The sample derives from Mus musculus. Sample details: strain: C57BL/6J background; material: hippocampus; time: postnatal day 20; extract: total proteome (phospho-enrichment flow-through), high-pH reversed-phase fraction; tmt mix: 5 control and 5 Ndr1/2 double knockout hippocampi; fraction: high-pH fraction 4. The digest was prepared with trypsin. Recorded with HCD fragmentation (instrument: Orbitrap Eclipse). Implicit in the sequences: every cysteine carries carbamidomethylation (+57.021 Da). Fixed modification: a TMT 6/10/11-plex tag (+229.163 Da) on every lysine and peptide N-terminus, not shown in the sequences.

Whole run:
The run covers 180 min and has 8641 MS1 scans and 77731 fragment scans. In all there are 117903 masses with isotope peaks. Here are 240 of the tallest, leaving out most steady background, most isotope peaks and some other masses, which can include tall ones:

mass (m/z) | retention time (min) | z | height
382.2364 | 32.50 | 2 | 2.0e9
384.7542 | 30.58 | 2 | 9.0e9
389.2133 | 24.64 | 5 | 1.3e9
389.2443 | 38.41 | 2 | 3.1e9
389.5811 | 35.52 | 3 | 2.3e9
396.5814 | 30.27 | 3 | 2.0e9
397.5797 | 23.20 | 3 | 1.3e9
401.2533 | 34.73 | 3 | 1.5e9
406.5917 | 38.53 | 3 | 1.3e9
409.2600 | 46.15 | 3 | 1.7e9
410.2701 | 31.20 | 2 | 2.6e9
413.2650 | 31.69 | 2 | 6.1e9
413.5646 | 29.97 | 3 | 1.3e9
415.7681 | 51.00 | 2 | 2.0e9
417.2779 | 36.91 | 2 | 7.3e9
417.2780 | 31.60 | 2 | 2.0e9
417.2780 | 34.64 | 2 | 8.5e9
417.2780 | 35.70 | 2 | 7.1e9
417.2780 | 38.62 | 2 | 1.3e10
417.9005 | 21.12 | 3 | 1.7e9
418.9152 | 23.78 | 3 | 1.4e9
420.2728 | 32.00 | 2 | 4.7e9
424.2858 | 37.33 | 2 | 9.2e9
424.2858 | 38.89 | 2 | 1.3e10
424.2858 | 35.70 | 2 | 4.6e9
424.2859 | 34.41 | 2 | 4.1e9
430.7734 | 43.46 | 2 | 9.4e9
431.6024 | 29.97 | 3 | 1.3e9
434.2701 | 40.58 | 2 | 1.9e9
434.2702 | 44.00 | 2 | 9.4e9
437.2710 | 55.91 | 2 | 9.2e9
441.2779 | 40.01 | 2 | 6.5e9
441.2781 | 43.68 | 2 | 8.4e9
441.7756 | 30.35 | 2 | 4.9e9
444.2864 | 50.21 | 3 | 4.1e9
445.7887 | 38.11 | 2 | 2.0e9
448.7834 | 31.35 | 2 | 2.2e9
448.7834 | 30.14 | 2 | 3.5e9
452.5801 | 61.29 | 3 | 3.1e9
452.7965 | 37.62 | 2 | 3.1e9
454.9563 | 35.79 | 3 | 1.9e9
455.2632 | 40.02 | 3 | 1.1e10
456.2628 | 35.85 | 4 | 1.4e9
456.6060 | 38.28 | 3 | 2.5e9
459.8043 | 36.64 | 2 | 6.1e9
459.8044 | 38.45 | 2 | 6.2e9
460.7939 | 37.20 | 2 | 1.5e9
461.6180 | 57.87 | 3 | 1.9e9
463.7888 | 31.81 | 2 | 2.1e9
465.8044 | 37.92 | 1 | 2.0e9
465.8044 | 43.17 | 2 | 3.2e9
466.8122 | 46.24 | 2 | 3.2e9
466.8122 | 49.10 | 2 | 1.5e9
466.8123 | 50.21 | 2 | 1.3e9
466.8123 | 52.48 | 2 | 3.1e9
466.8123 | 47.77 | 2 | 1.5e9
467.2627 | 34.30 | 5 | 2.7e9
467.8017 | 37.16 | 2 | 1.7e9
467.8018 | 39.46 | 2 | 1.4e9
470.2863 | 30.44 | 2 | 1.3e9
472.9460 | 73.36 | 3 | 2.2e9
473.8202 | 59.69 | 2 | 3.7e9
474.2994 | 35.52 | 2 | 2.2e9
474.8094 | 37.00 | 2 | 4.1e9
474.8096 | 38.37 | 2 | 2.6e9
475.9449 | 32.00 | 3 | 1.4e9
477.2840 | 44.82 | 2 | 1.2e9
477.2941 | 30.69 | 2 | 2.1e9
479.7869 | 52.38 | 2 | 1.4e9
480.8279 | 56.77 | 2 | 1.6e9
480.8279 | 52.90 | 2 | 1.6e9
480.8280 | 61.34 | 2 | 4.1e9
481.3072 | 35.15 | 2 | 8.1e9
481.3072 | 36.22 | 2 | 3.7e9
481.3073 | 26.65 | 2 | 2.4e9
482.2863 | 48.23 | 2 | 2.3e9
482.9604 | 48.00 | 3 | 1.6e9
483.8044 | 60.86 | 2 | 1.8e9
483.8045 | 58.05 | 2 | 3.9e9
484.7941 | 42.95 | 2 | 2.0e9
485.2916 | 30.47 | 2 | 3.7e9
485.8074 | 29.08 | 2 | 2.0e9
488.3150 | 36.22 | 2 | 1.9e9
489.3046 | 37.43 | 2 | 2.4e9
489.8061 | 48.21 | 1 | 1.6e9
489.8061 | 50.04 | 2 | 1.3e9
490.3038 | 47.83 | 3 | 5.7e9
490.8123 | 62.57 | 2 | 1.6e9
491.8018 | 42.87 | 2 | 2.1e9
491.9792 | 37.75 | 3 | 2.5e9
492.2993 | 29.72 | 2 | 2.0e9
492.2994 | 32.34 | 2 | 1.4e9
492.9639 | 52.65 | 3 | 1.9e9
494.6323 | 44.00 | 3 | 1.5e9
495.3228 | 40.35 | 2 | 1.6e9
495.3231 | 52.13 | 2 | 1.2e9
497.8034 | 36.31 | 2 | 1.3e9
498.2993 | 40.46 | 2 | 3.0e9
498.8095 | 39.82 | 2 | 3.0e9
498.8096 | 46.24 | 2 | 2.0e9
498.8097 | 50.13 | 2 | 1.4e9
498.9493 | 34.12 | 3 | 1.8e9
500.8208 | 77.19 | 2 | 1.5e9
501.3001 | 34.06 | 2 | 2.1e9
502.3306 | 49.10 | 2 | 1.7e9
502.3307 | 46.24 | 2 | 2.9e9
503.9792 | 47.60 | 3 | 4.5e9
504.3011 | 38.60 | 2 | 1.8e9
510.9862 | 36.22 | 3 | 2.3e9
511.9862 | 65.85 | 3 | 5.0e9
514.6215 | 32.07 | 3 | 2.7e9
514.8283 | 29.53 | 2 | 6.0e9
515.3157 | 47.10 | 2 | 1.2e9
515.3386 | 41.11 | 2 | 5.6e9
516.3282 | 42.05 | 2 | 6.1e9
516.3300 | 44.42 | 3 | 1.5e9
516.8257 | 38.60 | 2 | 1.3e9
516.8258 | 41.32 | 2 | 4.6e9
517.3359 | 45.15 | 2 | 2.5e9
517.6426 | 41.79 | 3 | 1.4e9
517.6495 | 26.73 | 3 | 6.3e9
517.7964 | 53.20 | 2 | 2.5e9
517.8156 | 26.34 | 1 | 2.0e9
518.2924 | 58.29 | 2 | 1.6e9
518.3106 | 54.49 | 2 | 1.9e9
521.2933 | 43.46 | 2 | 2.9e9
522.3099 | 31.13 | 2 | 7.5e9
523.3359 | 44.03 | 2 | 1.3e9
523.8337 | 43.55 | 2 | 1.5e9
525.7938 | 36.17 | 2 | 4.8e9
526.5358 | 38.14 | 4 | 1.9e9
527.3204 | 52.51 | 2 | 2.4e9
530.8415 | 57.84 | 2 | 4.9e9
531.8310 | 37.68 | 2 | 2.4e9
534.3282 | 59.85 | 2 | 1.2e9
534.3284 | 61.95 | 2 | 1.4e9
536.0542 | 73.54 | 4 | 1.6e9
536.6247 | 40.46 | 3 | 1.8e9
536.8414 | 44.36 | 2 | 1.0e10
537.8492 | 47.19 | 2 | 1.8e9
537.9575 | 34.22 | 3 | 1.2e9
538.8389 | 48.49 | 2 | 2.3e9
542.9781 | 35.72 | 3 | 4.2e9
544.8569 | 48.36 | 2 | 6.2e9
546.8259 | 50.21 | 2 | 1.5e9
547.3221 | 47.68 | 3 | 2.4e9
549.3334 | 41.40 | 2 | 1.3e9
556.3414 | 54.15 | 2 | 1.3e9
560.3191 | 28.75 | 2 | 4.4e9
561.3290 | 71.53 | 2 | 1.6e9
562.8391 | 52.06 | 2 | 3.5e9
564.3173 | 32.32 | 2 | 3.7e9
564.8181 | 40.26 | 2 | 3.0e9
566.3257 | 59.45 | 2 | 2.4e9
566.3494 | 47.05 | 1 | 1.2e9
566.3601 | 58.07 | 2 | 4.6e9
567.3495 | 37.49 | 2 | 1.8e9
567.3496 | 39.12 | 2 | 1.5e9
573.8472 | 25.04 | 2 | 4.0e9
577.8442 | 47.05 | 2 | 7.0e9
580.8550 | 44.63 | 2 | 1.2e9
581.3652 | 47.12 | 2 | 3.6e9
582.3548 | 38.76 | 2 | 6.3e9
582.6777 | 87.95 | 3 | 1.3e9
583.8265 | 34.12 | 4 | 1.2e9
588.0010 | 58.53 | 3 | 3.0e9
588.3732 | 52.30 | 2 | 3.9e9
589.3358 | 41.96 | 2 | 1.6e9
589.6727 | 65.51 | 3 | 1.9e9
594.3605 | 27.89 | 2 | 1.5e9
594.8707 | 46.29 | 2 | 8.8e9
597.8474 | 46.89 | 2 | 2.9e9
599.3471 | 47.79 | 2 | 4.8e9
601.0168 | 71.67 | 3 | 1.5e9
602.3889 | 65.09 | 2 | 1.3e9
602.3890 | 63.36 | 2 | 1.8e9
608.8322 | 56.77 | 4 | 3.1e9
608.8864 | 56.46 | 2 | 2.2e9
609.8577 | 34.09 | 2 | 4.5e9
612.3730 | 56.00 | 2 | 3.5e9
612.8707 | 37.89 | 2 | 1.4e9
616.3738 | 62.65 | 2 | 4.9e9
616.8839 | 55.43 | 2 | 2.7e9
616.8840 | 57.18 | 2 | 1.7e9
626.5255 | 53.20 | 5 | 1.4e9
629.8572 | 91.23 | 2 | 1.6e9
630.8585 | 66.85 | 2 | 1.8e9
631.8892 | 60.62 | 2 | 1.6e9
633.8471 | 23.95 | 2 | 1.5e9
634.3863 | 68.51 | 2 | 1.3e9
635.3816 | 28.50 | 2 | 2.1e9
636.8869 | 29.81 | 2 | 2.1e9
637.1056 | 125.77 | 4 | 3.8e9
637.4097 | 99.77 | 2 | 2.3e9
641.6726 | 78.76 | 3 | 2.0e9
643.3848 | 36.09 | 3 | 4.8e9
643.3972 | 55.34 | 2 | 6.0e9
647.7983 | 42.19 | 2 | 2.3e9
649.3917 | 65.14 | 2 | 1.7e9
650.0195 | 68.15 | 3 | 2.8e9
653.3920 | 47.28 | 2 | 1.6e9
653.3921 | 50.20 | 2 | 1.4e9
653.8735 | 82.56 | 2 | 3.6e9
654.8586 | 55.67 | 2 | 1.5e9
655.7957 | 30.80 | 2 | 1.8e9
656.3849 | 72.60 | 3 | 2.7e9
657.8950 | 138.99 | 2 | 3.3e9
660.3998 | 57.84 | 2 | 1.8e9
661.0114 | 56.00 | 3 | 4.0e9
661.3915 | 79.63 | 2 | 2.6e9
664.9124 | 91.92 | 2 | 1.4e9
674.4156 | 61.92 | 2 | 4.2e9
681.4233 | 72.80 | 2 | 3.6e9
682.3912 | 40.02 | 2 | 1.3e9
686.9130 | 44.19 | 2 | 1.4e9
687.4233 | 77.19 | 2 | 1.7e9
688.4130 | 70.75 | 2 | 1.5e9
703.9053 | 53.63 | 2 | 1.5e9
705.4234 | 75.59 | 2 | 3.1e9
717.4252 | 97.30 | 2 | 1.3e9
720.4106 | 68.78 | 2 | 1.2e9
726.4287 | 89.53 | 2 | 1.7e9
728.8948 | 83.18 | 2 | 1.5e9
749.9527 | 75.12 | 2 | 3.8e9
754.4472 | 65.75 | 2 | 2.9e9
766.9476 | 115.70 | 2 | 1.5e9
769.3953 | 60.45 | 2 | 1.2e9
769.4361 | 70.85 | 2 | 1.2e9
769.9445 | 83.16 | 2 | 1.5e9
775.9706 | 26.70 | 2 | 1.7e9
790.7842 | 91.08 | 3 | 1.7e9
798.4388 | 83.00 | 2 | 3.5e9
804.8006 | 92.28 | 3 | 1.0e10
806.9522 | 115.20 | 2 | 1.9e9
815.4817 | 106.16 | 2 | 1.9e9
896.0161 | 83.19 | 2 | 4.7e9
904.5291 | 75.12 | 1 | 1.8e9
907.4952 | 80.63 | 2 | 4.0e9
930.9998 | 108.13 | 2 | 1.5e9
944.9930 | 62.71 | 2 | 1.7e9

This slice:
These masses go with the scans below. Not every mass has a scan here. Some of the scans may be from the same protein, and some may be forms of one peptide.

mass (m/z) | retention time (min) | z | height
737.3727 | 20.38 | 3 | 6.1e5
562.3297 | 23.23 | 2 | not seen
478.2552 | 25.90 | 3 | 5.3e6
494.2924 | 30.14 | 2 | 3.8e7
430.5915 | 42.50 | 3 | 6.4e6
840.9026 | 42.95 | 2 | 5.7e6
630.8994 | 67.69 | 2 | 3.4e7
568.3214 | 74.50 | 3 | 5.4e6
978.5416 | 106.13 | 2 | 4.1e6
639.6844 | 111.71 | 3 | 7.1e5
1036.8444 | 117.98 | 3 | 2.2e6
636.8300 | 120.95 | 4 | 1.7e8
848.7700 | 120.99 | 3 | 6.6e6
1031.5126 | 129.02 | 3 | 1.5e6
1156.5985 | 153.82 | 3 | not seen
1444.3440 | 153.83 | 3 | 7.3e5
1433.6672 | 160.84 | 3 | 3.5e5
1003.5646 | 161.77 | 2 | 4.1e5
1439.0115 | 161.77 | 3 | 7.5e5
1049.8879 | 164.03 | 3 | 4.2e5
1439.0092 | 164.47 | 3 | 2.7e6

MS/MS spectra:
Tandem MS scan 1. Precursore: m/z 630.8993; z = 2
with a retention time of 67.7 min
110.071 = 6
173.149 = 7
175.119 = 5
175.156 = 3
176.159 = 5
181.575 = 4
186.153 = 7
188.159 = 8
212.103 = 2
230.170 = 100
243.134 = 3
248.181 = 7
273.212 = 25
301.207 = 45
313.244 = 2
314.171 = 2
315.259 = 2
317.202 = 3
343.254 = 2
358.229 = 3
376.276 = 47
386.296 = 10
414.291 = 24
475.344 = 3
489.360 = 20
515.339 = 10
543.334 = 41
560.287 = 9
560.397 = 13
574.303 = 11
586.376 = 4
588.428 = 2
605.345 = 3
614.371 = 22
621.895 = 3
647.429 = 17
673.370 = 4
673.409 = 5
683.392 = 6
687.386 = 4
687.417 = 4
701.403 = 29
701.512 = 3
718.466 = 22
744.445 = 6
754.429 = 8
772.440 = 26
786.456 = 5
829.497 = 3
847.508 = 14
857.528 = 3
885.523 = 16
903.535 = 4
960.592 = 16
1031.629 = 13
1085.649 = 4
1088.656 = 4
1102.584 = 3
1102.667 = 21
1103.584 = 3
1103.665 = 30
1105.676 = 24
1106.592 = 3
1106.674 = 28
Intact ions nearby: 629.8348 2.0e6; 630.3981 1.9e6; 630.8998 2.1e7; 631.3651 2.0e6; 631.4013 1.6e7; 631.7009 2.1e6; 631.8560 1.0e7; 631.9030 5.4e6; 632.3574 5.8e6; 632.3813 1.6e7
Sequences that fit:
  ALEQTLK [0.95]
Labelled peaks:
230.170	whole tag
243.134	int LE
273.212	a1
301.207	b1
376.276	y1
386.296	a2
414.291	b2
489.360	y2
515.339	a3
543.334	b3
621.895	parent-H2O²⁺
718.466	y4
744.445	a5
754.429	b5-H2O
772.440	b5
829.497	y5-H2O
847.508	y5
857.528	a6
885.523	b6
960.592	y6

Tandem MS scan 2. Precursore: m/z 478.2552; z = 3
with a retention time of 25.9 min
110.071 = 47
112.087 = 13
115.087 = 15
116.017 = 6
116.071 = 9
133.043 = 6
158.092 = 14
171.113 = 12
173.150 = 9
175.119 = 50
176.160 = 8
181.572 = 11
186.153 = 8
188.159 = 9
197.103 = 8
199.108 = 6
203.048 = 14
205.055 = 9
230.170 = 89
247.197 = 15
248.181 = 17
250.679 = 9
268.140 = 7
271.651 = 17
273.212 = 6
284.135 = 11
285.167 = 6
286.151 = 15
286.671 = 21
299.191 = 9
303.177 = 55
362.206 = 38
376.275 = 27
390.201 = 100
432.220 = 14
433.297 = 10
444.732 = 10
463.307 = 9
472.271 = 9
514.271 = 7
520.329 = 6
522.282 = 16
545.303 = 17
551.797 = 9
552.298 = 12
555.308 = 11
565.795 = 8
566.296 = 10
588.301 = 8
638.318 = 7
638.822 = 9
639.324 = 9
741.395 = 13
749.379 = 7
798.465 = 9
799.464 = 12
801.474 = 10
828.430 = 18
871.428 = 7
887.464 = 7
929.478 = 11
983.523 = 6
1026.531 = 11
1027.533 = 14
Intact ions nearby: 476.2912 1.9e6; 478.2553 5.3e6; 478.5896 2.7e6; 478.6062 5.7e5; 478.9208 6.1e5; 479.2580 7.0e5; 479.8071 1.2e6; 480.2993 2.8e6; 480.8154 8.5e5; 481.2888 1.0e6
Sequences that fit:
  CPTSGRLEQR [0.99]
Labelled peaks:
112.087	imm R-NH3
133.043	imm C(cam)
158.092	y1-NH3
171.113	int PT-CO
175.119	y1
199.108	int PT
230.170	whole tag
285.167	y2-H2O
286.151	y2-NH3
303.177	y2
362.206	a1
390.201	b1
432.220	y3
444.732	b6²⁺
522.282	y9²⁺
545.303	y4
565.795	b8²⁺
566.296	b8²⁺ 13C
588.301	b3
741.395	y6-NH3
828.430	y7-NH3
871.428	b6-NH3
929.478	y8-NH3
983.523	b7-H2O
1026.531	y9-NH3
1027.533	y9-NH3 13C

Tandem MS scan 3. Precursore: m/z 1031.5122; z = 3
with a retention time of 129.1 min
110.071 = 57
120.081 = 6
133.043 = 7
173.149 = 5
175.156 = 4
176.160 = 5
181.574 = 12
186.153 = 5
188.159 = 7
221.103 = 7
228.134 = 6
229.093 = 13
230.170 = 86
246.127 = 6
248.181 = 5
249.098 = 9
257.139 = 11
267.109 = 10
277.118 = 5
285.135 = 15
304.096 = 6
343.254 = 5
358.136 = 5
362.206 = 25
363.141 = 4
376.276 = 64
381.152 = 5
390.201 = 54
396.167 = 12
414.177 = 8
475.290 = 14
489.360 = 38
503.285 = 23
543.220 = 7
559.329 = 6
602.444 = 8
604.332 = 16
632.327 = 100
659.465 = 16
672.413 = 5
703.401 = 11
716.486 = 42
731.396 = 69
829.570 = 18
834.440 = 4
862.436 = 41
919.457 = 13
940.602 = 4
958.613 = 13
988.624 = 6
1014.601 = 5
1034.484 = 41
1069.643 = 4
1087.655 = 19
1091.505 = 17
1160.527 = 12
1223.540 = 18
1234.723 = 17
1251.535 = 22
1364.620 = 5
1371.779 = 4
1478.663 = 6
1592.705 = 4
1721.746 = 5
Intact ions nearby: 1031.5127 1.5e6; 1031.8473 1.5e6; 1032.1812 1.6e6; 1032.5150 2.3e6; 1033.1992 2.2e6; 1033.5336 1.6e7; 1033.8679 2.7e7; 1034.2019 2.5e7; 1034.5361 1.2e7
Sequences that fit:
  CIEVMGDGCLNNEHFEELGGILK [0.99]
Labelled peaks:
110.071	imm H
120.081	imm F
133.043	imm C(cam)
228.134	int LN
229.093	int NN
230.170	whole tag
249.098	int EH-H2O
257.139	int HF-CO
267.109	int EH
277.118	int FE
285.135	int HF
304.096	int MGD
358.136	int NNE
362.206	a1
363.141	int NEH-H2O
376.276	y1
381.152	int NEH
390.201	b1
396.167	int EHF-H2O
414.177	int EHF
475.290	a2
489.360	y2
503.285	b2
543.220	int EHFE
602.444	y3
604.332	a3
632.327	b3
659.465	y4
703.401	a4
716.486	y5
731.396	b4
829.570	y6
834.440	a5
862.436	b5
919.457	b6
940.602	y7-H2O
958.613	y7
1034.484	b7
1069.643	y8-H2O
1087.655	y8
1091.505	b8
1223.540	a9
1234.723	y9
1251.535	b9
1364.620	b10
1371.779	y10
1478.663	b11
1592.705	b12
1721.746	b13

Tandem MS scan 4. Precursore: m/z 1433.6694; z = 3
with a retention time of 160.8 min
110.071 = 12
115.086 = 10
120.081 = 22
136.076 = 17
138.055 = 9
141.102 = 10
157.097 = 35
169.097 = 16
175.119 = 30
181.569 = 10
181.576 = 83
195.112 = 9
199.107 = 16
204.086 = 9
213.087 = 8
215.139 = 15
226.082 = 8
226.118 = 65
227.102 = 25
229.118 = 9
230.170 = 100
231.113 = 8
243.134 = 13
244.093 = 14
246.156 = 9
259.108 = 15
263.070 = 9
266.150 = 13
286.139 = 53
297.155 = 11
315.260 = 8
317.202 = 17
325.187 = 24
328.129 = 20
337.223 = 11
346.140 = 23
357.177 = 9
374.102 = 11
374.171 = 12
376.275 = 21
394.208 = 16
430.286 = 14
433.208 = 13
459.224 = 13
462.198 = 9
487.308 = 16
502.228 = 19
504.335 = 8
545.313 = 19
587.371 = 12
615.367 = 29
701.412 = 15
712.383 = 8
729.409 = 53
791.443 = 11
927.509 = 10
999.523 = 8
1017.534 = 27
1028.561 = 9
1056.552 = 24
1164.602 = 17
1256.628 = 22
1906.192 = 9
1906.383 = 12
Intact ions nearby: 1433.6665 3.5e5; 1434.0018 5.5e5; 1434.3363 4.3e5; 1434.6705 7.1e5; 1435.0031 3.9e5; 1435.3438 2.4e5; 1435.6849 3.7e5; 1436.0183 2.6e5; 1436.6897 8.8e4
Sequences that fit:
  SLGQNPTEAELQDMINEVDADGNGTIDFPEFLTMMAR [0.90]
Labelled peaks:
120.081	imm F
175.119	y1
230.170	whole tag
244.093	int ADG
246.156	y2
286.139	int VDA
317.202	b1
357.177	int LQD
374.171	int FPE
430.286	b2
487.308	b3
587.371	a4
615.367	b4
701.412	a5
712.383	b5-NH3
729.409	b5
927.509	b7
1028.561	a8
1056.552	b8
1256.628	b10

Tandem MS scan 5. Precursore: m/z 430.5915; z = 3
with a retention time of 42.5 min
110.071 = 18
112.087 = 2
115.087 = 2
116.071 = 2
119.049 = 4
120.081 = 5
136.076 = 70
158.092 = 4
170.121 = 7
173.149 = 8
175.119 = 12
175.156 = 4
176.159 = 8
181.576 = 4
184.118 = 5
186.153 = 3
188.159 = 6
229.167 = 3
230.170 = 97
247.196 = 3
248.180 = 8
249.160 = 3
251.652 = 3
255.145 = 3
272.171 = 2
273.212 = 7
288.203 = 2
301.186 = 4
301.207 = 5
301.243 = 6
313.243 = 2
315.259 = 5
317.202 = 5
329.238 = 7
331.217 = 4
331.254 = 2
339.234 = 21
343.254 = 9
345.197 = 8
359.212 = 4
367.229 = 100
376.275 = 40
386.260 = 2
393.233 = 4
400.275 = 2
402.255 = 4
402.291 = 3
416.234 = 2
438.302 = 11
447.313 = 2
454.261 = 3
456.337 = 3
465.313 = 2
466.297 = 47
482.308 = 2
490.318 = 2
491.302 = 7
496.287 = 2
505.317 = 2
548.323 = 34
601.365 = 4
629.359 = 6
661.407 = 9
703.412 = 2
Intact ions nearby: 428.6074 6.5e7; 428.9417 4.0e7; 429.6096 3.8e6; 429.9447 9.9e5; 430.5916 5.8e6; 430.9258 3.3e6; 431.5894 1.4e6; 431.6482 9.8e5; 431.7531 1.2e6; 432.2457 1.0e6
Sequences that fit:
  HVYLGDK [0.98]
Labelled peaks:
110.071	imm H
136.076	imm Y
184.118	b1²⁺
230.170	whole tag
339.234	a1
367.229	b1
376.275	y1
438.302	a2
466.297	b2
491.302	y2
548.323	y3
601.365	a3
629.359	b3
661.407	y4

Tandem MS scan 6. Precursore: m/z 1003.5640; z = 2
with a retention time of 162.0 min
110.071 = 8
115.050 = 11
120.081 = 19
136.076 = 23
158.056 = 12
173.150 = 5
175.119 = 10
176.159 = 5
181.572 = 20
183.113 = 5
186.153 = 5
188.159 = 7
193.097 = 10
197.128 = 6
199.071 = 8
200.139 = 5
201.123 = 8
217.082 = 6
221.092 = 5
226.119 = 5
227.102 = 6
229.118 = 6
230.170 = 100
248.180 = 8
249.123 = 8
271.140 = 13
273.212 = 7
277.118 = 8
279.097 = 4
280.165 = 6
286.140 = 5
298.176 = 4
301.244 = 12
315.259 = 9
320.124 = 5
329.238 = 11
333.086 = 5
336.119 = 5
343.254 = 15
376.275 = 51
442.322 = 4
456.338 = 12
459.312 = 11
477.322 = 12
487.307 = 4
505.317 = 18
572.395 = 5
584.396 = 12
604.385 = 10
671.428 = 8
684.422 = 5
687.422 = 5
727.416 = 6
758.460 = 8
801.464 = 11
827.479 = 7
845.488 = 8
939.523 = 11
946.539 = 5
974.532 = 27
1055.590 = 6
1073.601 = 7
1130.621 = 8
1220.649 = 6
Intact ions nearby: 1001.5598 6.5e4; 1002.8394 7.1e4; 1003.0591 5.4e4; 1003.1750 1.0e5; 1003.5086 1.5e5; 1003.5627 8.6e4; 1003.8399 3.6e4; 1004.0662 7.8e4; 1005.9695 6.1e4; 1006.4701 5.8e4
Sequences that fit:
  VLNQLEELLSDM[Oxidation]K [0.90]
Labelled peaks:
230.170	whole tag
301.244	a1
329.238	b1
376.275	y1
442.322	b2
459.312	y2-CH4SO
684.422	b4
1055.590	b7
Probably mixed in: ILQSSSEVGYDAMLGDFVNM[Oxidation]VEK [z=3] - b2 456.338, y2 505.317, b3 584.396, y3 604.385, b4 671.428, b5 758.460, b6 845.488, b7 974.532, b8 1073.601, b9 1130.621

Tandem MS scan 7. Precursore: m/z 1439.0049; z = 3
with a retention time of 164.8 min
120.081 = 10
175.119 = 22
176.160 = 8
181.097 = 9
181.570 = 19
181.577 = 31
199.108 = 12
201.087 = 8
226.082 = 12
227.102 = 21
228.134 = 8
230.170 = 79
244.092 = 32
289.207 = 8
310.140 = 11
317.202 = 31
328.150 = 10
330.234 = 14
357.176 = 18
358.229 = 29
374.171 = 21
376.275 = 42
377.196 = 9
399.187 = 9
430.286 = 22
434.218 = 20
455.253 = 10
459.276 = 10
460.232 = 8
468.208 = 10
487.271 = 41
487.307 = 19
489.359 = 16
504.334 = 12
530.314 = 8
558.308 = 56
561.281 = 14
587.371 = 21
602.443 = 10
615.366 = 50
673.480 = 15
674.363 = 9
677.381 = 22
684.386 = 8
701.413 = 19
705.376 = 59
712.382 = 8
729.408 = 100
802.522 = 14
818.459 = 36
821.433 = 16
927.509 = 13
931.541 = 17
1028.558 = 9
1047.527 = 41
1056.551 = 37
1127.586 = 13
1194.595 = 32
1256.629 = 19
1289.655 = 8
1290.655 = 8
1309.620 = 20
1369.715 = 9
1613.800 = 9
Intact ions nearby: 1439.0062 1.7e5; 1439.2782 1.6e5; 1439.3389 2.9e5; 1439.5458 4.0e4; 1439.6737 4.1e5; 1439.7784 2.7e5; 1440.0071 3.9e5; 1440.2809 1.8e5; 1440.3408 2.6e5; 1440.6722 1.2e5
Sequences that fit:
  SLGQNPTEAELQDMINEVDADGNGTIDFPEFLTM[Oxidation]MAR [0.45]
  SLGQNPTEAELQDM[Oxidation]INEVDADGNGTIDFPEFLTMMAR [0.40]
Same sequence; the site is what is uncertain.
Labelled peaks, assuming the first:
120.081	imm F
175.119	y1
230.170	whole tag
244.092	int ADG
289.207	a1
310.140	int PTE-H2O
317.202	b1
328.150	int PTE
357.176	int LQD
374.171	int FPE
377.196	y3
399.187	int PTEA
430.286	b2
434.218	y7-H2O²⁺
460.232	y4-CH4SO
487.307	b3
561.281	y5-CH4SO
587.371	a4
615.366	b4
674.363	y6-CH4SO
701.413	a5
712.382	b5-NH3
729.408	b5
821.433	y7-CH4SO
927.509	b7
1028.558	a8
1047.527	y9-CH4SO
1056.551	b8
1127.586	b9
1194.595	y10-CH4SO
1256.629	b10
1309.620	y11-CH4SO
1369.715	b11

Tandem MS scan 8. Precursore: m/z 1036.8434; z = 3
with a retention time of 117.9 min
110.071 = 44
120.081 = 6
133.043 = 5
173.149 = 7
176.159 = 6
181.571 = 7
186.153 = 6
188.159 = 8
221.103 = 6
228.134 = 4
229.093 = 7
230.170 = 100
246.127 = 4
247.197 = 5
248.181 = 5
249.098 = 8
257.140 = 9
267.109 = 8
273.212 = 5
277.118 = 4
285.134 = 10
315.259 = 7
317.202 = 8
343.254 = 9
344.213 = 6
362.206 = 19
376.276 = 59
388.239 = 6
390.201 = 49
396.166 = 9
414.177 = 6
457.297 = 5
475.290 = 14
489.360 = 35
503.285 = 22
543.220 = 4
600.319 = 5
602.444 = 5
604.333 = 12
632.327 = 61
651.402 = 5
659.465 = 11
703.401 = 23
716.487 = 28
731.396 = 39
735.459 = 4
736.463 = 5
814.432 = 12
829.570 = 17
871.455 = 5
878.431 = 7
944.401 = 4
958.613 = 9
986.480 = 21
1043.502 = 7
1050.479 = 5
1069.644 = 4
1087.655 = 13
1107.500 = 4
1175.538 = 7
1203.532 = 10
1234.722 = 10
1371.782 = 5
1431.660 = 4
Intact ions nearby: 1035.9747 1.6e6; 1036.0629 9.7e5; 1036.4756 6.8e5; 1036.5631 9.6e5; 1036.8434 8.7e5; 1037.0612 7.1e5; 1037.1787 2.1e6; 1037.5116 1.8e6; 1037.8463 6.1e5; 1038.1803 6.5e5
Compared with scan 3, the neutral mass is about 15.99 Da heavier. Shared peaks include scan 3's y3, y4, y5, y6, y7, y8, y9 and y10. Shifted by that mass: that scan's b5 to 878.431, b7 to 1050.479, b8 to 1107.500.
Sequences that fit:
  CIEVM[Oxidation]GDGCLNNEHFEELGGILK [0.99]
Labelled peaks:
110.071	imm H
120.081	imm F
133.043	imm C(cam)
228.134	int LN
229.093	int NN
230.170	whole tag
249.098	int EH-H2O
257.140	int HF-CO
267.109	int EH
277.118	int FE
285.134	int HF
362.206	a1
376.276	y1
390.201	b1
396.166	int EHF-H2O
414.177	int EHF
475.290	a2
489.360	y2
503.285	b2
543.220	int EHFE
602.444	y3
604.333	a3
632.327	b3
659.465	y4
703.401	a4
716.487	y5
731.396	b4
814.432	b5-CH4SO
829.570	y6
871.455	b6-CH4SO
878.431	b5
958.613	y7
986.480	b7-CH4SO
1043.502	b8-CH4SO
1050.479	b7
1069.644	y8-H2O
1087.655	y8
1107.500	b8
1203.532	b9-CH4SO
1234.722	y9
1371.782	y10

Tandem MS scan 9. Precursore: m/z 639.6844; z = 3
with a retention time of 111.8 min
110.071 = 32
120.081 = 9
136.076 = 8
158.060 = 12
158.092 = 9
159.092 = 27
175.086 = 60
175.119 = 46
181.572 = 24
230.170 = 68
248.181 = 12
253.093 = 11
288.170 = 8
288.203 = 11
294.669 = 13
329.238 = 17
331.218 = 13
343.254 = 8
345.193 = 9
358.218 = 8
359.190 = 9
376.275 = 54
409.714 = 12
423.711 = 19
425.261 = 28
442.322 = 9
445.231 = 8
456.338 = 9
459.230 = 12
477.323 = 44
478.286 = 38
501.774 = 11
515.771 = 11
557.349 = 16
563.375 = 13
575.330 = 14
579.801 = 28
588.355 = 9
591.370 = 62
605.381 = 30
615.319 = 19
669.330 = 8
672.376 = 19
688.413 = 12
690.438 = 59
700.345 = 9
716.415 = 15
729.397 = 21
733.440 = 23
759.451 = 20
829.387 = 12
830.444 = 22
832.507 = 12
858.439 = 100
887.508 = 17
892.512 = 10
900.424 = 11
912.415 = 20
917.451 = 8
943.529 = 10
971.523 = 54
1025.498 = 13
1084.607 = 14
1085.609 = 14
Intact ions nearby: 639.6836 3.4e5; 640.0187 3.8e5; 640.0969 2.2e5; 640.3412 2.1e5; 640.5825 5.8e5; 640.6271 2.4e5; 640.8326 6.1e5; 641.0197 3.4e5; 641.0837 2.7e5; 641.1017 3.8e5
Sequences that fit:
  SRDEEALQALTWLR [0.99]
Labelled peaks:
158.092	y1-NH3
159.092	imm W
175.119	y1
230.170	whole tag
288.170	y4²⁺
288.203	y2
294.669	b3²⁺
359.190	b4²⁺
423.711	b5²⁺
459.230	b6²⁺
515.771	b7²⁺
575.330	y4
579.801	b8²⁺
615.319	b9²⁺
688.413	y5
700.345	b4-NH3
759.451	y6
829.387	b5-NH3
887.508	y7
900.424	b6-NH3
917.451	b6

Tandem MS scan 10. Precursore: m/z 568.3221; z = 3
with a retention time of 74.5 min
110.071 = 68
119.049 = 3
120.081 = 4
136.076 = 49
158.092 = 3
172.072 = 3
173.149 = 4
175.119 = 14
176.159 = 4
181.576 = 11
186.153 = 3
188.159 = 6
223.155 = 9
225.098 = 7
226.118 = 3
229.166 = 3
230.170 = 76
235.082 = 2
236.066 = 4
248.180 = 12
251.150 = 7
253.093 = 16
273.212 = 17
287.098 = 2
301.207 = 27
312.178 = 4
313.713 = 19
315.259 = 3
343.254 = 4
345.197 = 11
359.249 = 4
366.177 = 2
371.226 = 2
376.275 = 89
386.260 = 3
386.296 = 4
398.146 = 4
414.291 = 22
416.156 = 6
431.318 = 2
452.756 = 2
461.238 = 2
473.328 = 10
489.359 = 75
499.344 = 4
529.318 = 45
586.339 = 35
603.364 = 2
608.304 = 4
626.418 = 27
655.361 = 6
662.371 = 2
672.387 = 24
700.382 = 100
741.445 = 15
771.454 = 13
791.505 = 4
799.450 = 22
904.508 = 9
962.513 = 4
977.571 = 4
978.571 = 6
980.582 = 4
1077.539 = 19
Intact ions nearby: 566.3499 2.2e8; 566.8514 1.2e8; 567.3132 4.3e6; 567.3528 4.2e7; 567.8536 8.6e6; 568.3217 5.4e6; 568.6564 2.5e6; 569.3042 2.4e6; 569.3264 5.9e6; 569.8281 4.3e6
Sequences that fit:
  ALDGNVYDHLK [0.99]
Labelled peaks:
110.071	imm H
136.076	imm Y
172.072	int GN
223.155	int HL-CO
225.098	int DH-CO
230.170	whole tag
251.150	int HL
253.093	int DH
273.212	a1
287.098	int DGN
301.207	b1
313.713	y3²⁺
359.249	y1-NH3
366.177	int DHL
371.226	y4²⁺
376.275	y1
386.296	a2
414.291	b2
416.156	int YDH
452.756	y5²⁺
489.359	y2
529.318	b3
586.339	b4
626.418	y3
672.387	a5
700.382	b5
741.445	y4
771.454	a6
799.450	b6
904.508	y5
962.513	b7
1077.539	b8

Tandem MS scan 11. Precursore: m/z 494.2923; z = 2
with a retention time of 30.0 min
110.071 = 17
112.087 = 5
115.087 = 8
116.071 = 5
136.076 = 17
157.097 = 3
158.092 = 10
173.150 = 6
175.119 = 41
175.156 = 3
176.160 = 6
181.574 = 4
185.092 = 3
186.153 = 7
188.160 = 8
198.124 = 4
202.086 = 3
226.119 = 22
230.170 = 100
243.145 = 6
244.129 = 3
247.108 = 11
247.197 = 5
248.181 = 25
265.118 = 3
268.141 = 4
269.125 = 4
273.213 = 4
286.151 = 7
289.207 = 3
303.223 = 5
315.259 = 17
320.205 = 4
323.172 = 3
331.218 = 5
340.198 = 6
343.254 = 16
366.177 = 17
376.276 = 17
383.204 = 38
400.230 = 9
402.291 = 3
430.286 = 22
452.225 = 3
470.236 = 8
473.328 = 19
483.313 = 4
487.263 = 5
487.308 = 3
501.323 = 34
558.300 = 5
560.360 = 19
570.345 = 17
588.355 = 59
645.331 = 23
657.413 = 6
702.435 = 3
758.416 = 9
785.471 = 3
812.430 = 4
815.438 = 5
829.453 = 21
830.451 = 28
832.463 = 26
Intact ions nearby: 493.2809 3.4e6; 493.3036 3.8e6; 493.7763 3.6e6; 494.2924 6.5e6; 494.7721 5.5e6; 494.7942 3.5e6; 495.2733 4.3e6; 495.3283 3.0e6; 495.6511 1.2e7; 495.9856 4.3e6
Sequences that fit:
  ISASPQR [0.99]
Labelled peaks:
112.087	imm R-NH3
157.097	int SP-CO
158.092	y1-NH3
175.119	y1
185.092	int SP
198.124	int PQ-CO
226.119	int PQ
230.170	whole tag
286.151	y2-NH3
315.259	a1
323.172	y6²⁺
343.254	b1
383.204	y3-NH3
400.230	y3
402.291	a2
430.286	b2
470.236	y4-NH3
473.328	a3
483.313	b3-H2O
487.263	y4
501.323	b3
558.300	y5
560.360	a4
570.345	b4-H2O
588.355	b4
645.331	y6

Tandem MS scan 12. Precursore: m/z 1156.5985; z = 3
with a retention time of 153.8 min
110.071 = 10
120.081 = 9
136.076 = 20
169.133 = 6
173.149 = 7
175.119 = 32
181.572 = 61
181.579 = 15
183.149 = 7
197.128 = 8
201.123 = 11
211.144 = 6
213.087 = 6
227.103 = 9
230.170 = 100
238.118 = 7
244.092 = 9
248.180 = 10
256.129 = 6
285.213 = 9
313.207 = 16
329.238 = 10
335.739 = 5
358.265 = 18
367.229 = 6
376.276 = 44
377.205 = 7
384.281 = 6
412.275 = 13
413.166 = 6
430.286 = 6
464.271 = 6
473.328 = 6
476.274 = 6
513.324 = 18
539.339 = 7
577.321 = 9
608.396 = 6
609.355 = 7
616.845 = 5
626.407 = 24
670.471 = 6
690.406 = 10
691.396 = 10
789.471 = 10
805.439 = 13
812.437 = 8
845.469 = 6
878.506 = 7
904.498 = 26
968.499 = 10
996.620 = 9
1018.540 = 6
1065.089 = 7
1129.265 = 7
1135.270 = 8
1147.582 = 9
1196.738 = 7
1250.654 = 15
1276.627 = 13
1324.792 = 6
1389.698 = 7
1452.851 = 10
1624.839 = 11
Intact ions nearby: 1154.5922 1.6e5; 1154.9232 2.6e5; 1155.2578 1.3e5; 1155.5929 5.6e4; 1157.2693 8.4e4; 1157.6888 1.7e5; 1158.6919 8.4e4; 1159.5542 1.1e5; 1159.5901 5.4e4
Sequences that fit:
  M[Oxidation]VTLYDNEEVGSESAQGAQSLLTELILRR [0.90]
Labelled peaks:
136.076	imm Y
175.119	y1
230.170	whole tag
313.207	y2-H2O
335.739	y5²⁺
377.205	b1
412.275	b2-CH4SO
476.274	b2
513.324	b3-CH4SO
577.321	b3
626.407	b4-CH4SO
670.471	y5
690.406	b4
789.471	b5-CH4SO
878.506	y16²⁺
904.498	b6-CH4SO
968.499	b6
996.620	y8-NH3
1018.540	b7-CH4SO
1135.270	parent-CH4SO³⁺
1147.582	b8-CH4SO
1196.738	y10-NH3
1250.654	y23²⁺
1276.627	b9-CH4SO
1324.792	y11-NH3
1389.698	y25²⁺
1452.851	y13-NH3

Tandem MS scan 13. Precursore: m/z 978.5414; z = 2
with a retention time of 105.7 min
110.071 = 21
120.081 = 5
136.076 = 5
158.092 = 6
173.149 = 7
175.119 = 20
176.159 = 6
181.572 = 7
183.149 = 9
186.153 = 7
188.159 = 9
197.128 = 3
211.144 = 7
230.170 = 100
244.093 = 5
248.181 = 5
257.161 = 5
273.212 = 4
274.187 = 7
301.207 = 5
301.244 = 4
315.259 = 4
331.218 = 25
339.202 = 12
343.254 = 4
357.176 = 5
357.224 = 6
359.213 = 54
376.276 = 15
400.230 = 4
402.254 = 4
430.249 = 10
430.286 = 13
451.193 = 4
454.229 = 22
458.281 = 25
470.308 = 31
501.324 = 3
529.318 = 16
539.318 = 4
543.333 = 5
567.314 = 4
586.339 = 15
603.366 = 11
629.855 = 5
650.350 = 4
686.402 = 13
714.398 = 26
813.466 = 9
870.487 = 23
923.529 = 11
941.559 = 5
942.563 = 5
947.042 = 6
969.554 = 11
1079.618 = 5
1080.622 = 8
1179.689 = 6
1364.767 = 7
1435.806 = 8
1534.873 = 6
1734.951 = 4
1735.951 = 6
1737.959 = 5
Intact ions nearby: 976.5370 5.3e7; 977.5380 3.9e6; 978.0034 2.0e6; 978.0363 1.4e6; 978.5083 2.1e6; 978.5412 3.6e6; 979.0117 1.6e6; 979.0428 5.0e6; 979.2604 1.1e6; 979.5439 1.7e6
Sequences that fit:
  EVAGQVGVPLQDLM[Oxidation]VR [0.99]
Labelled peaks:
158.092	y1-NH3
175.119	y1
230.170	whole tag
257.161	y2-NH3
274.187	y2
331.218	a1
339.202	int PLQ
357.176	int LQD
357.224	y3-CH4SO
359.213	b1
430.286	a2
454.229	int PLQD
458.281	b2
470.308	y4-CH4SO
501.324	a3
529.318	b3
567.314	int PLQDL
586.339	b4
686.402	a5
714.398	b5
813.466	b6
870.487	b7
923.529	y8-CH4SO
941.559	a8
942.563	a8 13C
969.554	b8
1079.618	y10-CH4SO
1179.689	b10

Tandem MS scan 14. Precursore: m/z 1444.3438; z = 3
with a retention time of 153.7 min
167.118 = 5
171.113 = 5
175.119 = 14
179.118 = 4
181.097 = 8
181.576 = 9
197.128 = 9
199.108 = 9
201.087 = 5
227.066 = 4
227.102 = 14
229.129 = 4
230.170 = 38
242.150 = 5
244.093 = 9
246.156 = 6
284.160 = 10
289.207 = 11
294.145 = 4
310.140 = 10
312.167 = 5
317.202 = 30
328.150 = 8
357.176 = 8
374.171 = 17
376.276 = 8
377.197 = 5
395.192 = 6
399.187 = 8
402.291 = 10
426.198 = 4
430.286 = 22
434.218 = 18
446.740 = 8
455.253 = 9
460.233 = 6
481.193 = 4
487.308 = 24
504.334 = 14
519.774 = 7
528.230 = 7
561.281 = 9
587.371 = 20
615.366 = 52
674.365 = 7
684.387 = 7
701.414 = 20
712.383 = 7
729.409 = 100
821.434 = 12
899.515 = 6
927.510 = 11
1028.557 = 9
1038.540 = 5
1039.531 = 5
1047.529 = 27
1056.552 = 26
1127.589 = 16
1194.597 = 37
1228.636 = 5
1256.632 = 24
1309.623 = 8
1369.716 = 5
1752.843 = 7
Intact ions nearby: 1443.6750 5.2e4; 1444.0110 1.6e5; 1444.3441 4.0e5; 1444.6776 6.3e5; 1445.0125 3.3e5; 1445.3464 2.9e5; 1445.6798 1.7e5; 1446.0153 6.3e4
Relative to scan 4, the neutral mass is about 32.02 Da heavier. Recurring here: scan 4's b3, b4, b5, b7, b8, b10, y1 and y2.
Sequences that fit:
  SLGQNPTEAELQDM[Oxidation]INEVDADGNGTIDFPEFLTM[Oxidation]MAR [0.80]
Labelled peaks:
171.113	int LG
175.119	y1
181.097	int PT-H2O
199.108	int PT
201.087	int EA
227.102	int PE
229.129	y2-NH3
230.170	whole tag
242.150	int LQ
244.093	int QD
246.156	y2
289.207	a1
310.140	int PTE-H2O
317.202	b1
328.150	int PTE
357.176	int LQD
374.171	int FPE
377.197	y3
399.187	int PTEA
402.291	a2
430.286	b2
434.218	y7-H2O²⁺
460.233	y4-CH4SO
487.308	b3
528.230	int PTEAE
561.281	y5-CH4SO
587.371	a4
615.366	b4
674.365	y6-CH4SO
701.414	a5
712.383	b5-NH3
729.409	b5
821.434	y7-CH4SO
899.515	a7
927.510	b7
1028.557	a8
1038.540	b8-H2O
1039.531	b8-NH3
1047.529	y9-CH4SO
1056.552	b8
1127.589	b9
1194.597	y10-CH4SO
1228.636	a10
1256.632	b10
1309.623	y11-CH4SO
1369.716	b11

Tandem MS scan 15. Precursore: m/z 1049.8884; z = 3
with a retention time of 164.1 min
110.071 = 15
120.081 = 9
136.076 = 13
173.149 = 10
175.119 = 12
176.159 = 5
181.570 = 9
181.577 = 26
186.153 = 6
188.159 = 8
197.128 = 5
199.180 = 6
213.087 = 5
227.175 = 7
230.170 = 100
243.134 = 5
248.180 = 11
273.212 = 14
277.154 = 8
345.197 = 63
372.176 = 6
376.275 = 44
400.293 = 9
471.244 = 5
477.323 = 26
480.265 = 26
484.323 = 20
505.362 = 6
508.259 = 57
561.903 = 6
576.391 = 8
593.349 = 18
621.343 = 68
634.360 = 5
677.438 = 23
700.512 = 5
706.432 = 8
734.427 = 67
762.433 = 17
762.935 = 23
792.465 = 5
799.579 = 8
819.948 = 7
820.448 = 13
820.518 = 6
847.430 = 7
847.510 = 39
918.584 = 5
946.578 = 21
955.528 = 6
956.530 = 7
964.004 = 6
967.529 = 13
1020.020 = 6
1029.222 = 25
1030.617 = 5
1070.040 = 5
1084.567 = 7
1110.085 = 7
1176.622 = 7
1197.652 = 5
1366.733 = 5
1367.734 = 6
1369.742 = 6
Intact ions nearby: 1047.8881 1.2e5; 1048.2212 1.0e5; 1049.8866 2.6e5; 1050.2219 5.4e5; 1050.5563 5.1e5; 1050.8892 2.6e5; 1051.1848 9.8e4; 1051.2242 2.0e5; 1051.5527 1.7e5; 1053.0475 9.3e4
Sequences that fit:
  DYLLLVM[Oxidation]EATDDGRLLEYDTVTK [0.99]
Labelled peaks:
136.076	imm Y
199.180	int LL-CO
227.175	int LL
230.170	whole tag
243.134	int LE
277.154	int YL
345.197	b1
376.275	y1
477.323	y2
480.265	a2
508.259	b2
576.391	y3
593.349	a3
621.343	b3
677.438	y4
706.432	a4
734.427	b4
762.433	y11²⁺
762.935	y11²⁺ 13C
792.465	y5
819.948	y12²⁺
820.448	y12²⁺ 13C
847.510	b5
918.584	a6
946.578	b6
955.528	y6
956.530	y6 13C
1084.567	y7
1197.652	y8

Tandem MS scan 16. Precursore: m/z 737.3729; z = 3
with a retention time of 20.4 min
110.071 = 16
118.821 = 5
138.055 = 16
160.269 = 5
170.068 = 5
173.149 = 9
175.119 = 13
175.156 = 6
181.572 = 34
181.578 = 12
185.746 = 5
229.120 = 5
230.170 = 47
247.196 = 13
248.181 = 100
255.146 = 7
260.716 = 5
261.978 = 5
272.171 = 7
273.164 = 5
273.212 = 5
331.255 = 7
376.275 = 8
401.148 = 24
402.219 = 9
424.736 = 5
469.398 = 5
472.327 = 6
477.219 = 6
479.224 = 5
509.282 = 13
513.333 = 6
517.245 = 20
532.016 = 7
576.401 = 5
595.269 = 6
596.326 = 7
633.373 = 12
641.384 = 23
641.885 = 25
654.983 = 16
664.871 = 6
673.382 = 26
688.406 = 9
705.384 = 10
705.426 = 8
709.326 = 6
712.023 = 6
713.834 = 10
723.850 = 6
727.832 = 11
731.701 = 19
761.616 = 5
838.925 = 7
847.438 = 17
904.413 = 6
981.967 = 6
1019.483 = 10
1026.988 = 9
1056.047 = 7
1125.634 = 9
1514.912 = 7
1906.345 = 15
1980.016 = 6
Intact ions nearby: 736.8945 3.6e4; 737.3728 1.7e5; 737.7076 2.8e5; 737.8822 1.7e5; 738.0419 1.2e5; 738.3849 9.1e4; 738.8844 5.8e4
Sequences that fit: no reliable match

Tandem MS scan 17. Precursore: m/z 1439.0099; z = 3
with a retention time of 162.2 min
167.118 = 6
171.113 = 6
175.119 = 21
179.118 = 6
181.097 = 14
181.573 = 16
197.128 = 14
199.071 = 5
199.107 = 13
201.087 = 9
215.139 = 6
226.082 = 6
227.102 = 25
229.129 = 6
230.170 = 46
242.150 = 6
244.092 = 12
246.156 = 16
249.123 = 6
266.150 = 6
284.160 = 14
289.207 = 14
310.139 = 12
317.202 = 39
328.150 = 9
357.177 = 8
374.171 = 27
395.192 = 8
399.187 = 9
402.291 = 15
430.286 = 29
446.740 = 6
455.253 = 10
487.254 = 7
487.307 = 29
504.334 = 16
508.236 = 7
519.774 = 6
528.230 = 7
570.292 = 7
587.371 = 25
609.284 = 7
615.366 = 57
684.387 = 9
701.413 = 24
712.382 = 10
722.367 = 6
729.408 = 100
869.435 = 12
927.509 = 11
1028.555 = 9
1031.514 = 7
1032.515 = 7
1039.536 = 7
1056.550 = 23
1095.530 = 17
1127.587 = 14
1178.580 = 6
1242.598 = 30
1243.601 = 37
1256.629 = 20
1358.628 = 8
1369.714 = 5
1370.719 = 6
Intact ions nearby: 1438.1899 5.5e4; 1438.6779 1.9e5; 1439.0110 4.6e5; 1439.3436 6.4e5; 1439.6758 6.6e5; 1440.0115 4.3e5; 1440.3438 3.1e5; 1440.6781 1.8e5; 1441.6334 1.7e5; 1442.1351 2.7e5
Against scan 4, the neutral mass is about 16.02 Da heavier. The peaks in common include that scan's b3, b4, b5, b7, b8, b10, y1 and y2.
Sequences that fit:
  SLGQNPTEAELQDM[Oxidation]INEVDADGNGTIDFPEFLTMMAR [0.99]
Labelled peaks:
171.113	int LG
175.119	y1
181.097	int PT-H2O
197.128	int TI-H2O
199.107	int PT
201.087	int EA
215.139	int TI
227.102	int PE
229.129	y2-NH3
230.170	whole tag
242.150	int LQ
244.092	int QD
246.156	y2
289.207	a1
310.139	int PTE-H2O
317.202	b1
328.150	int PTE
357.177	int LQD
374.171	int FPE
399.187	int PTEA
402.291	a2
430.286	b2
487.254	int PEFL
487.307	b3
508.236	y4
528.230	int PTEAE
587.371	a4
609.284	y5
615.366	b4
701.413	a5
712.382	b5-NH3
722.367	y6
729.408	b5
869.435	y7
927.509	b7
1028.555	a8
1056.550	b8
1095.530	y9
1127.587	b9
1242.598	y10
1243.601	y10 13C
1256.629	b10
1369.714	b11
1370.719	b11 13C

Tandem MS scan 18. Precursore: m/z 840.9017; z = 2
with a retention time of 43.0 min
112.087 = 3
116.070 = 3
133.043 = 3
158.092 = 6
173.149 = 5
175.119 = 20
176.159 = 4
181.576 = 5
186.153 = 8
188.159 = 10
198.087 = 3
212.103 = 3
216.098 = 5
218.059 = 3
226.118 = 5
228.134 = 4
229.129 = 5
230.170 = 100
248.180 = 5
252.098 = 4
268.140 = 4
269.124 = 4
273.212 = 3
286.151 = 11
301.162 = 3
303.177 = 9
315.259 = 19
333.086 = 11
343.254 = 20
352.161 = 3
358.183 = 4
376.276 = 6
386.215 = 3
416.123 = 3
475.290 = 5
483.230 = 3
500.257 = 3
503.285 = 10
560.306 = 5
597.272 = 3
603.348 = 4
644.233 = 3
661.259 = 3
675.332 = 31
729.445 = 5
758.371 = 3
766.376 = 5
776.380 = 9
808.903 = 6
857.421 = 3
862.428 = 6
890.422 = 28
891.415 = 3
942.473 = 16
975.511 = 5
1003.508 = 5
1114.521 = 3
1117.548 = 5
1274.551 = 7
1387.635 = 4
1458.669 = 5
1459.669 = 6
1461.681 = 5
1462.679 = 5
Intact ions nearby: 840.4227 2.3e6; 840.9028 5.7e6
Sequences that fit:
  LCGDTNLNNM[Oxidation]QR [0.99]
Labelled peaks:
112.087	imm R-NH3
133.043	imm C(cam)
158.092	y1-NH3
175.119	y1
230.170	whole tag
286.151	y2-NH3
303.177	y2
315.259	a1
333.086	int CGD
343.254	b1
386.215	y3-CH4SO
475.290	a2
500.257	y4-CH4SO
503.285	b2
560.306	b3
675.332	b4
758.371	b5-H2O
776.380	b5
808.903	parent-CH4SO²⁺
862.428	a6
890.422	b6
942.473	y8-CH4SO
975.511	a7
1003.508	b7
1114.521	y10-CH4SO
1117.548	b8
1274.551	y11-CH4SO

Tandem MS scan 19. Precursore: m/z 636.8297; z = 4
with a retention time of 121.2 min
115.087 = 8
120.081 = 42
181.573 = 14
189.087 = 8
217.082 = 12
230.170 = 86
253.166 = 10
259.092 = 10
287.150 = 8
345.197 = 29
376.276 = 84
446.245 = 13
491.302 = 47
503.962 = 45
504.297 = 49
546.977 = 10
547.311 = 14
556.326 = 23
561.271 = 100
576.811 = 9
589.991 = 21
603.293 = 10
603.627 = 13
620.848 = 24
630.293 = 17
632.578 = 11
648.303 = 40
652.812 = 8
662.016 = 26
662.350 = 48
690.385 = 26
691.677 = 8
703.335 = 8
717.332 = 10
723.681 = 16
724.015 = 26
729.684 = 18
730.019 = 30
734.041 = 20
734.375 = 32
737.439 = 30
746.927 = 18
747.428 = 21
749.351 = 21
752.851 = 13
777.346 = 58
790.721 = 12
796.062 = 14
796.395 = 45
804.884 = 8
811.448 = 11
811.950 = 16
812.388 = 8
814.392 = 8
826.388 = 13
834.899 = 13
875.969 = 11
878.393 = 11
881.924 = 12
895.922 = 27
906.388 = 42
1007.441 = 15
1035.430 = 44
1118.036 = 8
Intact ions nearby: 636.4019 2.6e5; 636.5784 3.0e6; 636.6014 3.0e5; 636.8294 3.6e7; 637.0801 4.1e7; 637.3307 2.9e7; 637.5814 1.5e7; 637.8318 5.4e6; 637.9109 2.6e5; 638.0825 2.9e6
Sequences that fit:
  DTDSEEEIREAFRVFDK [0.99]
Labelled peaks:
120.081	imm F
189.087	int TD-CO
217.082	int TD
230.170	whole tag
259.092	int EE
345.197	b1
376.276	y1
446.245	b2
491.302	y2
503.962	y10³⁺
504.297	y10³⁺ 13C
546.977	y11³⁺
547.311	y11³⁺ 13C
556.326	y7²⁺
561.271	b3
589.991	y12³⁺
603.293	b13³⁺
603.627	b13³⁺ 13C
620.848	y8²⁺
630.293	b4-H2O
632.578	parent-NH3⁴⁺
648.303	b4
652.812	b9²⁺
662.016	y14³⁺
662.350	y14³⁺ 13C
690.385	y9-NH3²⁺
717.332	b10²⁺
723.681	b16³⁺
724.015	b16³⁺ 13C
734.041	y16³⁺
734.375	y16³⁺ 13C
737.439	y4
746.927	y10-NH3²⁺
747.428	y10-NH3²⁺ 13C
749.351	a5
752.851	b11²⁺
777.346	b5
811.448	y11-NH3²⁺
811.950	y11-NH3²⁺ 13C
826.388	b12²⁺
875.969	y12-NH3²⁺
878.393	a6
895.922	b13-NH3²⁺
906.388	b6
1007.441	a7
1035.430	b7

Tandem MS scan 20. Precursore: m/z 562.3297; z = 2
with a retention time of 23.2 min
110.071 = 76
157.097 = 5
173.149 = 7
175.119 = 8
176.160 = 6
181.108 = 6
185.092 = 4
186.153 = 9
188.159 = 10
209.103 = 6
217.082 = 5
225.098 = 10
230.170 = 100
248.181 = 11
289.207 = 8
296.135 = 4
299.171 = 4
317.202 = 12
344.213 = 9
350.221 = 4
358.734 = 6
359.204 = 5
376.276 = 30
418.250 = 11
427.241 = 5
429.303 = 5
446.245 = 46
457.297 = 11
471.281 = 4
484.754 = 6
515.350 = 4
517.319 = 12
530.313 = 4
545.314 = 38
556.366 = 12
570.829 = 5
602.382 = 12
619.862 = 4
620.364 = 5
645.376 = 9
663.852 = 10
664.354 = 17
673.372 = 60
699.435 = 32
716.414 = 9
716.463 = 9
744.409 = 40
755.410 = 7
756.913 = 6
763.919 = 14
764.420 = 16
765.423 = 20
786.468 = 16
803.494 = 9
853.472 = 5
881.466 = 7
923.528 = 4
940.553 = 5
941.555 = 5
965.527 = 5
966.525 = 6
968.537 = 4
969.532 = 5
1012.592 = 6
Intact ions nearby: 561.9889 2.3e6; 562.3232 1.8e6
Sequences that fit:
  NIVHQQR [0.80]
Labelled peaks:
110.071	imm H
175.119	y1
230.170	whole tag
344.213	b1
429.303	a2
457.297	b2
556.366	b3
Probably mixed in: SEVQAHSPSRK [z=3] - y1 376.276, b2 446.245, b3 545.314, b4 673.372, y4 716.463, b5 744.409, y5 803.494, b6 881.466, y6 940.553

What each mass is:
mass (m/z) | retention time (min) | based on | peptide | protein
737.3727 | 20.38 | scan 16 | unknown | -
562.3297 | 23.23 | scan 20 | NIVHQQR (uncertain) | Fchsd2, if the peptide is right
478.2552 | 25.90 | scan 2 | CPTSGRLEQR | Dnpep
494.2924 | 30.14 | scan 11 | ISASPQR | Dnpep
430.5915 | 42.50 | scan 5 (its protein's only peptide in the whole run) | HVYLGDK | Itga5 (rests on one peptide)
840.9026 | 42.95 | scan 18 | LCGDTNLNNM[Oxidation]QR | Ipo5
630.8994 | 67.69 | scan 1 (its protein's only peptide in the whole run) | ALEQTLK | Dnajc24 (rests on one peptide)
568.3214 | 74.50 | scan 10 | ALDGNVYDHLK | Fchsd2
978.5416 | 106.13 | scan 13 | EVAGQVGVPLQDLM[Oxidation]VR | Dnpep
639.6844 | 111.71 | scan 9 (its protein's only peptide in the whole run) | SRDEEALQALTWLR | Slc2a6 (rests on one peptide)
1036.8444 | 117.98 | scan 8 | CIEVM[Oxidation]GDGCLNNEHFEELGGILK | Ipo5
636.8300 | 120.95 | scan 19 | DTDSEEEIREAFRVFDK | Calm1 (or a close relative)
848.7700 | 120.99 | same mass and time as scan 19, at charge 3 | DTDSEEEIREAFRVFDK | Calm1 (or a close relative)
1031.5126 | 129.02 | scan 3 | CIEVMGDGCLNNEHFEELGGILK | Ipo5
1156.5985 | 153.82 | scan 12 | M[Oxidation]VTLYDNEEVGSESAQGAQSLLTELILRR | Dnpep
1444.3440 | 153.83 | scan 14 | SLGQNPTEAELQDM[Oxidation]INEVDADGNGTIDFPEFLTM[Oxidation]MAR (uncertain) | Calm1, if the peptide is right
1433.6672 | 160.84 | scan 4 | SLGQNPTEAELQDMINEVDADGNGTIDFPEFLTMMAR | Calm1
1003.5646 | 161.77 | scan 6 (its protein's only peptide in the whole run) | VLNQLEELLSDM[Oxidation]K | Chd5 (rests on one peptide)
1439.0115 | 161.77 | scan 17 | SLGQNPTEAELQDM[Oxidation]INEVDADGNGTIDFPEFLTMMAR | Calm1
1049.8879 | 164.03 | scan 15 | DYLLLVM[Oxidation]EATDDGRLLEYDTVTK | Apmap
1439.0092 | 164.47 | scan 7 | SLGQNPTEAELQDMINEVDADGNGTIDFPEFLTM[Oxidation]MAR (site uncertain) | Calm1

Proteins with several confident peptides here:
- Scans 2, 11, 12 and 13: 4 peptides of Aspartyl aminopeptidase (Dnpep, Q9Z2W0). These scans cover residues 142-151, 292-327 and 391-406 of its 473 residues.
- Scans 3, 8 and 18: 2 peptides of Importin-5 (Ipo5, Q8BKC5). These scans cover residues 265-276 and 776-798 of its 1097 residues.
- Scans 4, 7, 17 and 19: 2 peptides of Calmodulin-1 (Calm1, P0DP26). These scans cover residues 39-75 and 79-95 of its 149 residues. 1 of the peptides could also come from a close relative. Scan 14 may belong here too.